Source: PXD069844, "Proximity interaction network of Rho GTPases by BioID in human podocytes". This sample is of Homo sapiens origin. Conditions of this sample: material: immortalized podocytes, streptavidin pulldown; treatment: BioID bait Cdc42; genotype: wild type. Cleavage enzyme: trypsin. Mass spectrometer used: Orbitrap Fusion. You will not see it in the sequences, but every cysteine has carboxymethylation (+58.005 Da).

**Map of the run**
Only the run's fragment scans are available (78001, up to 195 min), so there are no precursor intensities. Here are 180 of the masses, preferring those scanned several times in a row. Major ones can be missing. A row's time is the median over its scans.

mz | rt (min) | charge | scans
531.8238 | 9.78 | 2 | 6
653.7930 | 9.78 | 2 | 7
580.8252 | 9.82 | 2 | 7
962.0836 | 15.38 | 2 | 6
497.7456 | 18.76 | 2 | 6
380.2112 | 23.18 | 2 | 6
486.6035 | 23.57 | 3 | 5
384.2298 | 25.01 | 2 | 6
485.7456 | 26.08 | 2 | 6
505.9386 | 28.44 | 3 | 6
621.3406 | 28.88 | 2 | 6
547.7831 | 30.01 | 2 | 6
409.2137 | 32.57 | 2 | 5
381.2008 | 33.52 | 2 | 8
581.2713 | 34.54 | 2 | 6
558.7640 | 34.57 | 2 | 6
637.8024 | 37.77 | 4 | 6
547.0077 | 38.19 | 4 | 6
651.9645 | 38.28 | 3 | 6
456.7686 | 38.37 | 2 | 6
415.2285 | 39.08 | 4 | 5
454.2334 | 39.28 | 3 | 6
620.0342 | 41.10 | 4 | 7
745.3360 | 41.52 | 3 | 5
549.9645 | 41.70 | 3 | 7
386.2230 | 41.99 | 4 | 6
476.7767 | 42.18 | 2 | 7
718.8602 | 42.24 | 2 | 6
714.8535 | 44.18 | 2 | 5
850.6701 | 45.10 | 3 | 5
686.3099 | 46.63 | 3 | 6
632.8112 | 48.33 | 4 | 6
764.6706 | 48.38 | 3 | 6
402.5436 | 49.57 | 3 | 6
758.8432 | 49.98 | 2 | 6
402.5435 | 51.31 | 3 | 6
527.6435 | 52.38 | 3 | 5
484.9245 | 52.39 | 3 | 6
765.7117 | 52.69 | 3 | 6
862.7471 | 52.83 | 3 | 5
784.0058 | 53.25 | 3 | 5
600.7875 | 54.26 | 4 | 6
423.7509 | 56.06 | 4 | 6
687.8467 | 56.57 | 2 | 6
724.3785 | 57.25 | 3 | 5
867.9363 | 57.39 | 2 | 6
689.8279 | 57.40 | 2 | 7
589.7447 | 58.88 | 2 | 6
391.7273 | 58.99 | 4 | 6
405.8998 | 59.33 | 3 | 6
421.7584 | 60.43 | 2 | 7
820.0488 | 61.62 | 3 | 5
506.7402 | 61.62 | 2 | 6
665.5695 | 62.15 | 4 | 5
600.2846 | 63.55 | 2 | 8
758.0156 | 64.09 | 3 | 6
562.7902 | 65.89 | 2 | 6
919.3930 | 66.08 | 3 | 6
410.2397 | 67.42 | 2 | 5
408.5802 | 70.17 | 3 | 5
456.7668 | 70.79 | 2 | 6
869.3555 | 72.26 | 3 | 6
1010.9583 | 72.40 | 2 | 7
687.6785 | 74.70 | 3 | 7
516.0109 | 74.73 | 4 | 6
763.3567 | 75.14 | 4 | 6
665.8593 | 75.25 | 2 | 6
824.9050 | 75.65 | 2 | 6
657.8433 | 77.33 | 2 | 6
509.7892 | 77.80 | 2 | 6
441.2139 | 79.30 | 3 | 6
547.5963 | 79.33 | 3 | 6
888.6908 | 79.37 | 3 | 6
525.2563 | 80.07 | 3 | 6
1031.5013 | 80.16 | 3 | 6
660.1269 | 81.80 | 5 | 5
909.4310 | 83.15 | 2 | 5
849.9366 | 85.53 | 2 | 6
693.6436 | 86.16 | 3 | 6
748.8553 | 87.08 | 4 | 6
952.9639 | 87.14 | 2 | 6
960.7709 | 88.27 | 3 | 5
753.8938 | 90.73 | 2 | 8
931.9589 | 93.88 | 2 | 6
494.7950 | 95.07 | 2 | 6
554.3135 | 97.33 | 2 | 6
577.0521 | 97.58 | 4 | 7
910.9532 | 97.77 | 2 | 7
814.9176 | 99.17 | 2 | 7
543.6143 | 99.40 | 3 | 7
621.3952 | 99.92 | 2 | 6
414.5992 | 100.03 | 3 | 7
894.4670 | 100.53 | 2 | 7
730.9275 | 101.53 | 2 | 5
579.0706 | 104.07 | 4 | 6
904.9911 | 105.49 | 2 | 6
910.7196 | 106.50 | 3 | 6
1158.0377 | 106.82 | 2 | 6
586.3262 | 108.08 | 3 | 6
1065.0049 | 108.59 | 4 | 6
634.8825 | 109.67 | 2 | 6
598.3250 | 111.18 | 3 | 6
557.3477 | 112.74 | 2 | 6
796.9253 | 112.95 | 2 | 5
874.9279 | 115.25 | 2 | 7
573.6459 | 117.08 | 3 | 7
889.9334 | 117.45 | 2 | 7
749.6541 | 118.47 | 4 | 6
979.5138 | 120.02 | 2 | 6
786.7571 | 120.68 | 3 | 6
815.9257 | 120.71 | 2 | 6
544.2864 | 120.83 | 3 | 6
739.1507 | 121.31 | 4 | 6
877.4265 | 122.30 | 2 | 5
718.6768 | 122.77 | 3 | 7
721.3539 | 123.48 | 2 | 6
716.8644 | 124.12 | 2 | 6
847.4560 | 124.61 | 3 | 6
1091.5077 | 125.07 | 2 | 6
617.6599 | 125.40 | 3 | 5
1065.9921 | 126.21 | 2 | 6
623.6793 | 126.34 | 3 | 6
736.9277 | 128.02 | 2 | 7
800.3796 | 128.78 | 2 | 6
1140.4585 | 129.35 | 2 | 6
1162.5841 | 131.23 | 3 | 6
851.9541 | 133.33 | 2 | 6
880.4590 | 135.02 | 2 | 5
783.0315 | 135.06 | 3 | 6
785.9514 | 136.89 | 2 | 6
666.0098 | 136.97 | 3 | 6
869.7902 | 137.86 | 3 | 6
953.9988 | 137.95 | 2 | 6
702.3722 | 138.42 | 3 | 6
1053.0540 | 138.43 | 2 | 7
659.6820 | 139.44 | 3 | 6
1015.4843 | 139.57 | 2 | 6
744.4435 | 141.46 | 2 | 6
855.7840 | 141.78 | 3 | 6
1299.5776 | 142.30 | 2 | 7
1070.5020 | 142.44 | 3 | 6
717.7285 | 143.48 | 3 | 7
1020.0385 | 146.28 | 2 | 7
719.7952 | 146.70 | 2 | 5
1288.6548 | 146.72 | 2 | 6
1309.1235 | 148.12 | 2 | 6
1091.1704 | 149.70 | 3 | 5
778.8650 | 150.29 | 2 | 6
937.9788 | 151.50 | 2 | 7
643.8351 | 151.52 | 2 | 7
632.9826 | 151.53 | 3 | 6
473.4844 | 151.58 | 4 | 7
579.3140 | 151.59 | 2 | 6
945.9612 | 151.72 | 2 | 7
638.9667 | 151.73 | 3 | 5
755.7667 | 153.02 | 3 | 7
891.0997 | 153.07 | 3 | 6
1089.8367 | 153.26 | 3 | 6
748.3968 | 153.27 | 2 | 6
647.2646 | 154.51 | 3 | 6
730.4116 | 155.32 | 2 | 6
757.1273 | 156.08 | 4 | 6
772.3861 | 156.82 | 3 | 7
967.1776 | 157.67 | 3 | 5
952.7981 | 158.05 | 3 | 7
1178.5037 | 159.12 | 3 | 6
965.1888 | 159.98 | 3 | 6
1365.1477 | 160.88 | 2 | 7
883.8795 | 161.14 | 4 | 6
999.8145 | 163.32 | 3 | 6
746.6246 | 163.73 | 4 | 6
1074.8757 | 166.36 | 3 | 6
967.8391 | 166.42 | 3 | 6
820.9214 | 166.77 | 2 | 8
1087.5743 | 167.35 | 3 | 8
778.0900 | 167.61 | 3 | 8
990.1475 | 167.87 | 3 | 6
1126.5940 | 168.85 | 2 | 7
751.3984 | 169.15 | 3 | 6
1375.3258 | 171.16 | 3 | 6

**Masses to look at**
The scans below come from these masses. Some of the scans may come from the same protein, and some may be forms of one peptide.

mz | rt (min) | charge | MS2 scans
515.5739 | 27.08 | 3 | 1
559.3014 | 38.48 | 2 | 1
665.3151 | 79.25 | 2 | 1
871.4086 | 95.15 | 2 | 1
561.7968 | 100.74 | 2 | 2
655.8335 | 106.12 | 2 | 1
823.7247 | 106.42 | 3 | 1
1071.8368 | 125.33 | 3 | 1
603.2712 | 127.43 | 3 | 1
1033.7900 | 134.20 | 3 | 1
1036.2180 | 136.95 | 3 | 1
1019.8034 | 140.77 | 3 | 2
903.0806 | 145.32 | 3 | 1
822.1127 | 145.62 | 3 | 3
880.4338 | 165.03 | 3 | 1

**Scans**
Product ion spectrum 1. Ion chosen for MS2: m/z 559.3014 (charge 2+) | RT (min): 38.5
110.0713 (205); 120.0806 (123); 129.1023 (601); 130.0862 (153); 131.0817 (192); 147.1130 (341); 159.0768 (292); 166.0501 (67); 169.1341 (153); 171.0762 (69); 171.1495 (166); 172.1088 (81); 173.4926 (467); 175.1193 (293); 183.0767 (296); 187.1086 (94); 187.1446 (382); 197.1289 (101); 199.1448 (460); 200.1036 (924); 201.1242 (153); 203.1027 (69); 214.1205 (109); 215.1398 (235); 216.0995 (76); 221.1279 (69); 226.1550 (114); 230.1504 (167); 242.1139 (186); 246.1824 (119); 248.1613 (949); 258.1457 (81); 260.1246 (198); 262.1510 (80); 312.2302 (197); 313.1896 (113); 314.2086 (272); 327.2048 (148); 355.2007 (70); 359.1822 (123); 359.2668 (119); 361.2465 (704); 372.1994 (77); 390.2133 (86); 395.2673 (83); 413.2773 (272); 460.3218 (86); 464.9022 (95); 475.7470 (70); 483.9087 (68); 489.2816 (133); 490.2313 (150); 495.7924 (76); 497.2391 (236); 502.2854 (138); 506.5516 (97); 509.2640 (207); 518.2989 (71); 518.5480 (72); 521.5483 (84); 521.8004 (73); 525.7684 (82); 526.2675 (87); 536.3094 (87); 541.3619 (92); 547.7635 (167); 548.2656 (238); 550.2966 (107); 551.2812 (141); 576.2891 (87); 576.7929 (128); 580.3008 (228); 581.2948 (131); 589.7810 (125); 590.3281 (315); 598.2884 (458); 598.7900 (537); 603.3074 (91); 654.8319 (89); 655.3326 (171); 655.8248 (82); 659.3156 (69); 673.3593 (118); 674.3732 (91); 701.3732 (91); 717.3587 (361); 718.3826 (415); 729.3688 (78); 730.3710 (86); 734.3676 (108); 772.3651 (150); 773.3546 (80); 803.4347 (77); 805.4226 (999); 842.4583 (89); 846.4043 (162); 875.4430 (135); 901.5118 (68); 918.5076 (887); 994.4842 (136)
Explained peaks: 175.1193 -> y1; 262.1510 -> y2; 390.2133 -> y3; 489.2816 -> y4; 590.3281 -> y5; 718.3826 -> y6; 805.4226 -> y7; 918.5076 -> y8; 200.1036 -> b2; 313.1896 -> b3; 372.1994 -> y3-H2O; 701.3732 -> y6-NH3; 183.0767 -> b2-NH3; 172.1088 -> a2; 550.2966 -> precursor-H2O(2+)
Sequence: AQLSQTVQSR
P(correct): 99%
Source protein: Serine/threonine-protein phosphatase 4 regulatory subunit 4 (PPP4R4, Q6NUP7)

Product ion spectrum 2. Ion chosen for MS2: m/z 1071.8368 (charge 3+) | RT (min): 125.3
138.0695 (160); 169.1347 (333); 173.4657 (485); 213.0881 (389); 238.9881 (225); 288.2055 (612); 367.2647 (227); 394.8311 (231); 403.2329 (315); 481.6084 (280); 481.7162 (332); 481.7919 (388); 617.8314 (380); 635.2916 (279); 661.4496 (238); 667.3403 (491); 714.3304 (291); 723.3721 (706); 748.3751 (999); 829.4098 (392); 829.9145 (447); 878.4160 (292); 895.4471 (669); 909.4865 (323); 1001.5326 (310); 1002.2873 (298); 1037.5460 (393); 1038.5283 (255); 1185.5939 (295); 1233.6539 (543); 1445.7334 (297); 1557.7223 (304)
Explained peaks: 288.2055 -> y2; 403.2329 -> y3; 667.3403 -> y5; 1037.5460 -> y8; 1233.6539 -> y10; 1445.7334 -> y12; 723.3721 -> y12(2+); 829.4098 -> y14(2+); 635.2916 -> b5; 748.3751 -> b6; 895.4471 -> b7; 714.3304 -> b12(2+); 878.4160 -> b7-NH3; 213.0881 -> internal PD; 829.9145 -> y14(2+) M+1
Sequence: RSYNNIFTTSNEEPDPDPVQELTYDLR
P(correct): 90%
Source protein: WD repeat-containing protein 11 (WDR11, Q9BZH6)

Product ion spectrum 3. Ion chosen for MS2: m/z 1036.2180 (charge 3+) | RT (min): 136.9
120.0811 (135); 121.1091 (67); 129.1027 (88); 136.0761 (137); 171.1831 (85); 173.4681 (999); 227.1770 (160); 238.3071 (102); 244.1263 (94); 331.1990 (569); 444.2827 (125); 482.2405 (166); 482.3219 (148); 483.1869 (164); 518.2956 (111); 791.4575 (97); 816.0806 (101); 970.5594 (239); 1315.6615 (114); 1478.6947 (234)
Explained peaks: 331.1990 -> y3; 444.2827 -> y4; 791.4575 -> y7; 227.1770 -> b2; 129.1027 -> y1-H2O; 120.0811 -> F immonium; 136.0761 -> Y immonium
Sequence: ILITQEKPSAEFITLNDCLQLAYLPSK
P(correct): 60%
Source protein: WD repeat-containing protein 11 (WDR11, Q9BZH6), if the peptide is right

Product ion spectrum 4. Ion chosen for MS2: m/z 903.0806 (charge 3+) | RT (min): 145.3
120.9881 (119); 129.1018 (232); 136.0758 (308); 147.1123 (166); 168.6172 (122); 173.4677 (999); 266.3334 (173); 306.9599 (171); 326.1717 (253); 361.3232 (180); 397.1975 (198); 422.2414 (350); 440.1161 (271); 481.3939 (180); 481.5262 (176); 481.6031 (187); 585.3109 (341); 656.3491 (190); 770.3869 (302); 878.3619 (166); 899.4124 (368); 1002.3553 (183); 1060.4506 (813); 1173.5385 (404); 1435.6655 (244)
Explained peaks: 147.1123 -> y1; 422.2414 -> y3; 585.3109 -> y4; 656.3491 -> y5; 770.3869 -> y6; 899.4124 -> y7; 1060.4506 -> y8; 1173.5385 -> y9; 1435.6655 -> b12; 129.1018 -> y1-H2O; 326.1717 -> internal PLD; 440.1161 -> internal CYD; 136.0758 -> Y immonium
Sequence: DKLSNPLDICYDVLCENAYFQK
P(correct): 90%
Source protein: WD repeat-containing protein 11 (WDR11, Q9BZH6)

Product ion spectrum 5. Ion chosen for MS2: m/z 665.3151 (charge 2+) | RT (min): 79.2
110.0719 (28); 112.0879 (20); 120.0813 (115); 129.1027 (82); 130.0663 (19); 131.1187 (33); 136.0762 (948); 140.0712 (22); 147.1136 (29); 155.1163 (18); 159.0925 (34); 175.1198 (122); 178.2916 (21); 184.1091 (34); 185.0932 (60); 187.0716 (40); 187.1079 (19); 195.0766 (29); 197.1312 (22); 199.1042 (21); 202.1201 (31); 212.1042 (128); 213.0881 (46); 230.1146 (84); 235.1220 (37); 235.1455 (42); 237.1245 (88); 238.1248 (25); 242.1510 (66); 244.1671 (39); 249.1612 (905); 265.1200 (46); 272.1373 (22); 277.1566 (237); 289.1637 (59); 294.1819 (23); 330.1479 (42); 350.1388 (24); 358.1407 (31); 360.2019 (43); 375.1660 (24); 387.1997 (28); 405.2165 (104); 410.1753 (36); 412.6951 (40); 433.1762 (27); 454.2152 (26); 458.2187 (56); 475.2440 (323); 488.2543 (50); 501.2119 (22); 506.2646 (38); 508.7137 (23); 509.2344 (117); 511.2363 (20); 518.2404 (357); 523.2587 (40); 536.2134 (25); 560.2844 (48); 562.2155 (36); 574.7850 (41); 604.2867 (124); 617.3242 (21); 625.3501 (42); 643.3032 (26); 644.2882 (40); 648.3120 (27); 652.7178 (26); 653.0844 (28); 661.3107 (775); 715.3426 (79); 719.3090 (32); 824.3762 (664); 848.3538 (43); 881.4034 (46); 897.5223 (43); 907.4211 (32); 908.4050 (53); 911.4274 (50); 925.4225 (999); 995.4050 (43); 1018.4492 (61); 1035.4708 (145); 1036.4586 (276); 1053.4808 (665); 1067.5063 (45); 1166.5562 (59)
Explained peaks: 175.1198 -> y1; 289.1637 -> y2; 475.2440 -> y3; 604.2867 -> y4; 661.3107 -> y5; 824.3762 -> y6; 412.6951 -> y6(2+); 925.4225 -> y7; 1053.4808 -> y8; 1166.5562 -> y9; 277.1566 -> b2; 405.2165 -> b3; 506.2646 -> b4; 272.1373 -> y2-NH3; 458.2187 -> y3-NH3; 643.3032 -> y5-H2O; 644.2882 -> y5-NH3; 1035.4708 -> y8-H2O; 1036.4586 -> y8-NH3; 518.2404 -> y8-H2O(2+); 574.7850 -> y9-H2O(2+); 488.2543 -> b4-H2O; 249.1612 -> a2; 187.0716 -> internal GE; 202.1201 -> internal QT-CO; 212.1042 -> internal QT-H2O; 230.1146 -> internal QT; 237.1245 -> internal TY-CO; 242.1510 -> internal LQ; 265.1200 -> internal TY; 350.1388 -> internal YGE; 536.2134 -> internal YGEW; 112.0879 -> R-NH3 immonium; 136.0762 -> Y immonium; 159.0925 -> W immonium
Sequence: YLQTYGEWNR
P(correct): 99%
Source protein: WD repeat-containing protein 11 (WDR11, Q9BZH6)

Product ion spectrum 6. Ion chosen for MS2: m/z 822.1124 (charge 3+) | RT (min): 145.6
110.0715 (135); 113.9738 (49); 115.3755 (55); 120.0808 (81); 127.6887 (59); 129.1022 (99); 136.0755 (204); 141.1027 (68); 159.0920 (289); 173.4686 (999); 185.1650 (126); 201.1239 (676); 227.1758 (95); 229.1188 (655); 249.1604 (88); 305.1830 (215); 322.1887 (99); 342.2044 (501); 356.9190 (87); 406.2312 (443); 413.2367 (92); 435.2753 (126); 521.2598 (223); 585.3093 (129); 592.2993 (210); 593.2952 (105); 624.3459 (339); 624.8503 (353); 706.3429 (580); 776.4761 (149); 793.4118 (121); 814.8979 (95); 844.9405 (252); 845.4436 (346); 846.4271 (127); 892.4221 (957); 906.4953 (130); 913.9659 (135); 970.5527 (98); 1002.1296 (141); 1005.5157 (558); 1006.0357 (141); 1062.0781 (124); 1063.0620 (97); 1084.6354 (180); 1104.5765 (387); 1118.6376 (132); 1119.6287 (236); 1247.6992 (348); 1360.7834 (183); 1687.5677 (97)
Explained peaks: 305.1830 -> y3; 406.2312 -> y4; 521.2598 -> y5; 592.2993 -> y6; 706.3429 -> y7; 892.4221 -> y8; 1005.5157 -> y9; 1104.5765 -> y10; 844.9405 -> y15(2+); 1062.0781 -> y19(2+); 1118.6376 -> y20(2+); 229.1188 -> b2; 342.2044 -> b3; 776.4761 -> b7; 1084.6354 -> b10; 1247.6992 -> b11; 624.3459 -> b11(2+); 1360.7834 -> b12; 129.1022 -> y1-H2O; 201.1239 -> a2; 227.1758 -> internal LL; 322.1887 -> internal AIH; 435.2753 -> internal LAIH; 585.3093 -> internal PPNYI; 110.0715 -> H immonium; 136.0755 -> Y immonium; 159.0920 -> W immonium; 624.8503 -> b11(2+) M+1; 845.4436 -> y15(2+) M+1
Sequence: DLLLAIHPPNYIVLWNADTGTK
P(correct): 99%
Source protein: WD repeat-containing protein 11 (WDR11, Q9BZH6)

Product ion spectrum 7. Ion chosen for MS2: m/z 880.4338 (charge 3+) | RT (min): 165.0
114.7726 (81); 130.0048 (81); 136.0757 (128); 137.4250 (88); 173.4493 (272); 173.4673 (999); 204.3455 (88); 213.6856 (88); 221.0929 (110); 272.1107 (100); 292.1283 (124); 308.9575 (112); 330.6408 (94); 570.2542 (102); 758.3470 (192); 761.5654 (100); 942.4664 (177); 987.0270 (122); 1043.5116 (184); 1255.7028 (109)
Explained peaks: 758.3470 -> y6; 942.4664 -> y8; 1043.5116 -> y9; 221.0929 -> b2; 292.1283 -> b3; 136.0757 -> Y immonium
Sequence: YGAFEVTEDTEKLITAIYADYAR
P(correct): 60%
Source protein: WD repeat-containing protein 11 (WDR11, Q9BZH6), if the peptide is right

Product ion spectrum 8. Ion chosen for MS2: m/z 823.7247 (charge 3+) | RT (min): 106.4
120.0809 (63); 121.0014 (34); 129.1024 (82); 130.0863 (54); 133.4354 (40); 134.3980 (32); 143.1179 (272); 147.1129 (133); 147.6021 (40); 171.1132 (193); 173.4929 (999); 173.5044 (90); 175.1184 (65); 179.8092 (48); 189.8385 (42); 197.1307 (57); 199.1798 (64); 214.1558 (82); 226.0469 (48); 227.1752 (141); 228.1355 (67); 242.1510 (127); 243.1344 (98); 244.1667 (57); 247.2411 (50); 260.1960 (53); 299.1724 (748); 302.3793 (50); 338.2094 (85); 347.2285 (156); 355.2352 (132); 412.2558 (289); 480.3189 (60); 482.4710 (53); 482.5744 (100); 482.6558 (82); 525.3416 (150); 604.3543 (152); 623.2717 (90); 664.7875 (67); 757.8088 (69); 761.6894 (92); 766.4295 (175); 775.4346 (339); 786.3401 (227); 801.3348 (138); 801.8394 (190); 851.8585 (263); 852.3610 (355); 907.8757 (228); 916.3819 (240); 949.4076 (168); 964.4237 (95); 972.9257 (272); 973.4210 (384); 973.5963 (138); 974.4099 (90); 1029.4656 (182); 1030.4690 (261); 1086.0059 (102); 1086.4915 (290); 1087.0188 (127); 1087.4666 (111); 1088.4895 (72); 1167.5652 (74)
Explained peaks: 147.1129 -> y1; 260.1960 -> y2; 347.2285 -> y3; 623.2717 -> y5; 786.3401 -> y6; 949.4076 -> y7; 664.7875 -> y10(2+); 757.8088 -> y12(2+); 801.3348 -> y13(2+); 851.8585 -> y14(2+); 916.3819 -> y15(2+); 972.9257 -> y16(2+); 1029.4656 -> y17(2+); 1086.0059 -> y18(2+); 171.1132 -> b2; 299.1724 -> b3; 412.2558 -> b4; 525.3416 -> b5; 129.1024 -> y1-H2O; 130.0863 -> y1-NH3; 907.8757 -> y15-NH3(2+); 143.1179 -> a2; 199.1798 -> internal LL-CO; 214.1558 -> internal QL-CO; 227.1752 -> internal LL; 228.1355 -> internal VQ; 242.1510 -> internal QL; 243.1344 -> internal LE; 355.2352 -> internal QLL; 801.8394 -> y13(2+) M+1; 852.3610 -> y14(2+) M+1; 973.4210 -> y16(2+) M+1
Sequence: AVQLLLETSADNQHYYCDSLK
P(correct): 99%
Source protein: WD repeat-containing protein 11 (WDR11, Q9BZH6)

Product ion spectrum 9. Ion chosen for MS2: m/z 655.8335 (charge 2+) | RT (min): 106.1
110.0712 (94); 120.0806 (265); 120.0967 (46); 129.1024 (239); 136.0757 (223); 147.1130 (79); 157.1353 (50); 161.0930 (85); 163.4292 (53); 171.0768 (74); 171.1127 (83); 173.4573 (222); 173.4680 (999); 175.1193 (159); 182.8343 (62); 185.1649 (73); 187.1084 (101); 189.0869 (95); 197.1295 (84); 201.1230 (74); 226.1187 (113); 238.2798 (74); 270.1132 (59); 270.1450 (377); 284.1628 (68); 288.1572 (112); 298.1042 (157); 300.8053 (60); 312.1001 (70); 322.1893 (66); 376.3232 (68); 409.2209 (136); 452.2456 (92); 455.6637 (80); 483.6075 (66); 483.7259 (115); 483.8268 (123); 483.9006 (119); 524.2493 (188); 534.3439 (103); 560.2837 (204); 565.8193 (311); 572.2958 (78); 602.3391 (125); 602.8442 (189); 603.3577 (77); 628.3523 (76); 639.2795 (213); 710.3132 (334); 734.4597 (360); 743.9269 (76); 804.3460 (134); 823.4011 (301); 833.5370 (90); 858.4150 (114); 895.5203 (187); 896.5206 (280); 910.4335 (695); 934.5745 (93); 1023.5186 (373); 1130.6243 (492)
Explained peaks: 175.1193 -> y1; 322.1893 -> y2; 409.2209 -> y3; 524.2493 -> y4; 639.2795 -> y5; 710.3132 -> y6; 823.4011 -> y7; 910.4335 -> y8; 1023.5186 -> y9; 189.0869 -> b2; 288.1572 -> b3; 171.0768 -> b2-H2O; 270.1450 -> b3-H2O; 161.0930 -> a2; 120.0806 -> F immonium
Sequence: TSVLSLADDSFR
P(correct): 99%
Source protein: Serine/threonine-protein phosphatase 4 regulatory subunit 4 (PPP4R4, Q6NUP7)

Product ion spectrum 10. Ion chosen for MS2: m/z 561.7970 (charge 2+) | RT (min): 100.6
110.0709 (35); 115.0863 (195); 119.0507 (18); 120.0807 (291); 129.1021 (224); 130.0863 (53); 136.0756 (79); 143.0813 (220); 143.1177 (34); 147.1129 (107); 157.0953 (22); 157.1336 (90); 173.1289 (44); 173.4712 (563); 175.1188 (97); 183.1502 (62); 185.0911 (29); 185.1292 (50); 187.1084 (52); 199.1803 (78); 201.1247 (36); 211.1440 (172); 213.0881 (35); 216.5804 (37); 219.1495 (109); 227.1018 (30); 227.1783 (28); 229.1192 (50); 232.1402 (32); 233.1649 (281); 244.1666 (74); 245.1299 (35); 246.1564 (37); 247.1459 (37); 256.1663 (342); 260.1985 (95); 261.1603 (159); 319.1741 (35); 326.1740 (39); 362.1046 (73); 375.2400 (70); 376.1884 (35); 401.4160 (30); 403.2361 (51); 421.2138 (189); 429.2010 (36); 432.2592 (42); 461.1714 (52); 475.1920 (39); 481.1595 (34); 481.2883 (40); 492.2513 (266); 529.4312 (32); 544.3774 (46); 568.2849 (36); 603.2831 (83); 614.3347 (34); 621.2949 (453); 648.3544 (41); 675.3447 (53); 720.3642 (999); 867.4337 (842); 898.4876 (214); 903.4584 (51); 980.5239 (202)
Explained peaks: 147.1129 -> y1; 260.1985 -> y2; 421.2138 -> y3; 492.2513 -> y4; 621.2949 -> y5; 720.3642 -> y6; 867.4337 -> y7; 980.5239 -> y8; 143.0813 -> b2; 256.1663 -> b3; 403.2361 -> b4; 129.1021 -> y1-H2O; 130.0863 -> y1-NH3; 603.2831 -> y5-H2O; 115.0863 -> a2; 375.2400 -> a4; 157.1336 -> internal AL-CO; 185.1292 -> internal AL; 201.1247 -> internal VE-CO; 219.1495 -> internal FV-CO; 229.1192 -> internal VE; 233.1649 -> internal LF-CO; 247.1459 -> internal FV; 261.1603 -> internal LF; 362.1046 -> internal EAC; 376.1884 -> internal FVE; 461.1714 -> internal VEAC; 475.1920 -> internal EACL; 120.0807 -> F immonium
Sequence: AALFVEACLK
P(correct): 99%
Source protein: WD repeat-containing protein 11 (WDR11, Q9BZH6)

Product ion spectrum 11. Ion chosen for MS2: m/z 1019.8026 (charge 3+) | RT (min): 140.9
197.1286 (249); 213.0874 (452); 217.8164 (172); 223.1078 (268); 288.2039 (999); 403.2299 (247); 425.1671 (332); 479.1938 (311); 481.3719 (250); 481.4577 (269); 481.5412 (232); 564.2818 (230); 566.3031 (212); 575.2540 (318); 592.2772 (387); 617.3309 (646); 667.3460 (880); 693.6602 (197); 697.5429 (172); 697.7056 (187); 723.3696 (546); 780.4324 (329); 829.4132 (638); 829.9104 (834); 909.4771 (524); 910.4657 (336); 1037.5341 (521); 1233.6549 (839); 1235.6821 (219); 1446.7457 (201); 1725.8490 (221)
Against scan 2, the neutral mass is about 156.10 Da lighter. Shared peaks include scan 2's y2, y3, y5, y8, y10, y12(2+) and y14(2+). Moved by the same mass: that scan's b5 to 479.1938 (b4 here), b6 to 592.2772 (b5 here).
Explained peaks: 288.2039 -> y2; 403.2299 -> y3; 566.3031 -> y4; 667.3460 -> y5; 780.4324 -> y6; 909.4771 -> y7; 1037.5341 -> y8; 1233.6549 -> y10; 617.3309 -> y10(2+); 723.3696 -> y12(2+); 829.4132 -> y14(2+); 479.1938 -> b4; 592.2772 -> b5; 575.2540 -> b5-NH3; 223.1078 -> a2; 564.2818 -> a5; 197.1286 -> internal PV; 213.0874 -> internal PD; 425.1671 -> internal PDPD; 829.9104 -> y14(2+) M+1
Sequence: SYNNIFTTSNEEPDPDPVQELTYDLR
P(correct): 90%
Source protein: WD repeat-containing protein 11 (WDR11, Q9BZH6)

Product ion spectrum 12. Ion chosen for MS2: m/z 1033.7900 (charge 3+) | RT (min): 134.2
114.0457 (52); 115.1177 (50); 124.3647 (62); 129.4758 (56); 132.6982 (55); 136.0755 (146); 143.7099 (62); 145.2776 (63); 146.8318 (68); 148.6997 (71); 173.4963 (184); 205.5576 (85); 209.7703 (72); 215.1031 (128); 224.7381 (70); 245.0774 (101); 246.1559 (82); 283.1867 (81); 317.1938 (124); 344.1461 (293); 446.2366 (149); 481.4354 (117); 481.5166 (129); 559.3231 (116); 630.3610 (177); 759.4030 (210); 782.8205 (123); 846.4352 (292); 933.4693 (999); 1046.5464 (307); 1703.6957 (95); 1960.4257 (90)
Explained peaks: 246.1559 -> y2; 317.1938 -> y3; 446.2366 -> y4; 559.3231 -> y5; 630.3610 -> y6; 759.4030 -> y7; 846.4352 -> y8; 933.4693 -> y9; 1046.5464 -> y10; 215.1031 -> b2; 344.1461 -> b3; 245.0774 -> internal DE; 136.0755 -> Y immonium
Sequence: VDEFPLCGHM[Oxidation]VSDEYEQLSSEALEAAR
P(correct): 90%
Source protein: Large ribosomal subunit protein uL16 (RPL10, P27635)

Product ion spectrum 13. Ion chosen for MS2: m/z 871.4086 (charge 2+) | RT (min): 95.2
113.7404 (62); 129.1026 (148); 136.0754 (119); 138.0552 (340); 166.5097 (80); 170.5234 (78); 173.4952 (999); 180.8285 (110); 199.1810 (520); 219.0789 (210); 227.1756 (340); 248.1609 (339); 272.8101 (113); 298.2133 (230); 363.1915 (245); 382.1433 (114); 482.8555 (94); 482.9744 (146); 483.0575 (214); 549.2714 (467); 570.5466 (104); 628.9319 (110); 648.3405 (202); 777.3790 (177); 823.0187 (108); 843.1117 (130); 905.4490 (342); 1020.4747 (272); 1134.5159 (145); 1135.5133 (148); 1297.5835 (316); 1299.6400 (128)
Explained peaks: 248.1609 -> y2; 363.1915 -> y3; 549.2714 -> y4; 648.3405 -> y5; 777.3790 -> y6; 905.4490 -> y8; 1020.4747 -> y9; 1134.5159 -> y10; 1297.5835 -> y11; 227.1756 -> b2; 298.2133 -> b3; 129.1026 -> y1-H2O; 199.1810 -> a2; 382.1433 -> internal AM[Oxidation]Y; 136.0754 -> Y immonium; 1135.5133 -> y10 M+1
Sequence: LIAM[Oxidation]YNDGAEVWDTK
P(correct): 99%
Source protein: WD repeat-containing protein 11 (WDR11, Q9BZH6)

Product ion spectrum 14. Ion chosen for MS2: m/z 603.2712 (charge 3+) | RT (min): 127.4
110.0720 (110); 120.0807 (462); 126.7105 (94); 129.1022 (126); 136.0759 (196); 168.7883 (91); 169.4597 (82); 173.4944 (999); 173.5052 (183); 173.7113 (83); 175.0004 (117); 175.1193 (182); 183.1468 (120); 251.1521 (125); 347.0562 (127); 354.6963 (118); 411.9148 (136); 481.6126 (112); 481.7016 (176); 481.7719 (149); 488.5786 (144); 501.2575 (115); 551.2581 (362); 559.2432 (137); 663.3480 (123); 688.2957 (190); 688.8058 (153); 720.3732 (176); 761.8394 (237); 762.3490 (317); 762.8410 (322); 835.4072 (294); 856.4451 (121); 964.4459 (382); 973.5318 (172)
Explained peaks: 175.1193 -> y1; 663.3480 -> y5; 720.3732 -> y6; 835.4072 -> y7; 964.4459 -> y8; 551.2581 -> y9(2+); 688.2957 -> y11(2+); 761.8394 -> y12(2+); 110.0720 -> H immonium; 120.0807 -> F immonium
Sequence: DGLFCLHEN[Deamidated]GCITLR
P(correct): 99%
Source protein: WD repeat-containing protein 11 (WDR11, Q9BZH6)

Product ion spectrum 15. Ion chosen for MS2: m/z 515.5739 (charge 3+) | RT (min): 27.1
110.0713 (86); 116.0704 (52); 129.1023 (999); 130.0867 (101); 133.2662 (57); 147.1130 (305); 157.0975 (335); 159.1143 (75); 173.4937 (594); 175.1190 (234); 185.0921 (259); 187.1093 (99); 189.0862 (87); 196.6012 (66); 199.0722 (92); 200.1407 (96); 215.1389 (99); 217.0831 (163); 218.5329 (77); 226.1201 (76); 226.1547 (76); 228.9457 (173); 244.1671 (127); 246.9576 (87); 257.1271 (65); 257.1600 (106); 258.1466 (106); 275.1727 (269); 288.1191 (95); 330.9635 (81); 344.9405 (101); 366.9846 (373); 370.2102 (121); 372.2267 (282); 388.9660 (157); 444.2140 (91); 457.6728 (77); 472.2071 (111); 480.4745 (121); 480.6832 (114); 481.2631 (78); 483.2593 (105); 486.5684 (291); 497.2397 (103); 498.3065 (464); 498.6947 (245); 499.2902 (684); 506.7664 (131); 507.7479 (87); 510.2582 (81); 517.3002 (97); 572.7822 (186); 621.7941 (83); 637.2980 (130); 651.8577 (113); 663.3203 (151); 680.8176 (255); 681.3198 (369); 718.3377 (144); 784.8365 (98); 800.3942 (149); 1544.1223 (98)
Explained peaks: 147.1130 -> y1; 275.1727 -> y2; 372.2267 -> y3; 572.7822 -> y10(2+); 637.2980 -> y11(2+); 680.8176 -> y12(2+); 486.5684 -> y13(3+); 185.0921 -> b2; 472.2071 -> b5; 129.1023 -> y1-H2O; 130.0867 -> y1-NH3; 257.1600 -> y2-H2O; 258.1466 -> y2-NH3; 483.2593 -> y4-H2O; 157.0975 -> a2; 444.2140 -> a5; 288.1191 -> internal SEA; 681.3198 -> y12(2+) M+1
Sequence: SPSEAADEEKEPQK
P(correct): 99%
Source protein: Isoform 2 of Ran-binding protein 3 (RANBP3, Q9H6Z4-2)

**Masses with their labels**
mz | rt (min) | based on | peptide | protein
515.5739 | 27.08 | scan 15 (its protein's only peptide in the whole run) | SPSEAADEEKEPQK | RANBP3 (rests on one peptide)
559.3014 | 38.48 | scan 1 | AQLSQTVQSR | PPP4R4
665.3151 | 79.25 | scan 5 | YLQTYGEWNR | WDR11
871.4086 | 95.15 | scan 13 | LIAM[Oxidation]YNDGAEVWDTK | WDR11
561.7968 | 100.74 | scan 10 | AALFVEACLK | WDR11
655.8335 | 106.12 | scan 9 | TSVLSLADDSFR | PPP4R4
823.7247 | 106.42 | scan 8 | AVQLLLETSADNQHYYCDSLK | WDR11
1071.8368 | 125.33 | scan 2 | RSYNNIFTTSNEEPDPDPVQELTYDLR | WDR11
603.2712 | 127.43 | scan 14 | DGLFCLHEN[Deamidated]GCITLR | WDR11
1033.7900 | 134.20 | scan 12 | VDEFPLCGHM[Oxidation]VSDEYEQLSSEALEAAR | RPL10
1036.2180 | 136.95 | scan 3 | ILITQEKPSAEFITLNDCLQLAYLPSK (uncertain) | WDR11, if the peptide is right
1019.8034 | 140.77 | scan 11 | SYNNIFTTSNEEPDPDPVQELTYDLR | WDR11
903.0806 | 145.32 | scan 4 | DKLSNPLDICYDVLCENAYFQK | WDR11
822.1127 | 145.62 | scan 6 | DLLLAIHPPNYIVLWNADTGTK | WDR11
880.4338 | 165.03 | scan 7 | YGAFEVTEDTEKLITAIYADYAR (uncertain) | WDR11, if the peptide is right

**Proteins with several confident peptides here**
- Scans 1 and 9: 2 peptides of Serine/threonine-protein phosphatase 4 regulatory subunit 4 (PPP4R4, Q6NUP7). These scans cover residues 181-190 and 810-821 of its 873 residues.
- Scans 2, 4, 5, 6, 8, 10, 11, 13 and 14: 9 peptides of WD repeat-containing protein 11 (WDR11, Q9BZH6). These scans cover residues 130-151, 301-315, 318-344, 766-780, 957-978, 1013-1033, 1082-1091 and 1153-1162 of its 1224 residues. Scans 3 and 7 may belong here too.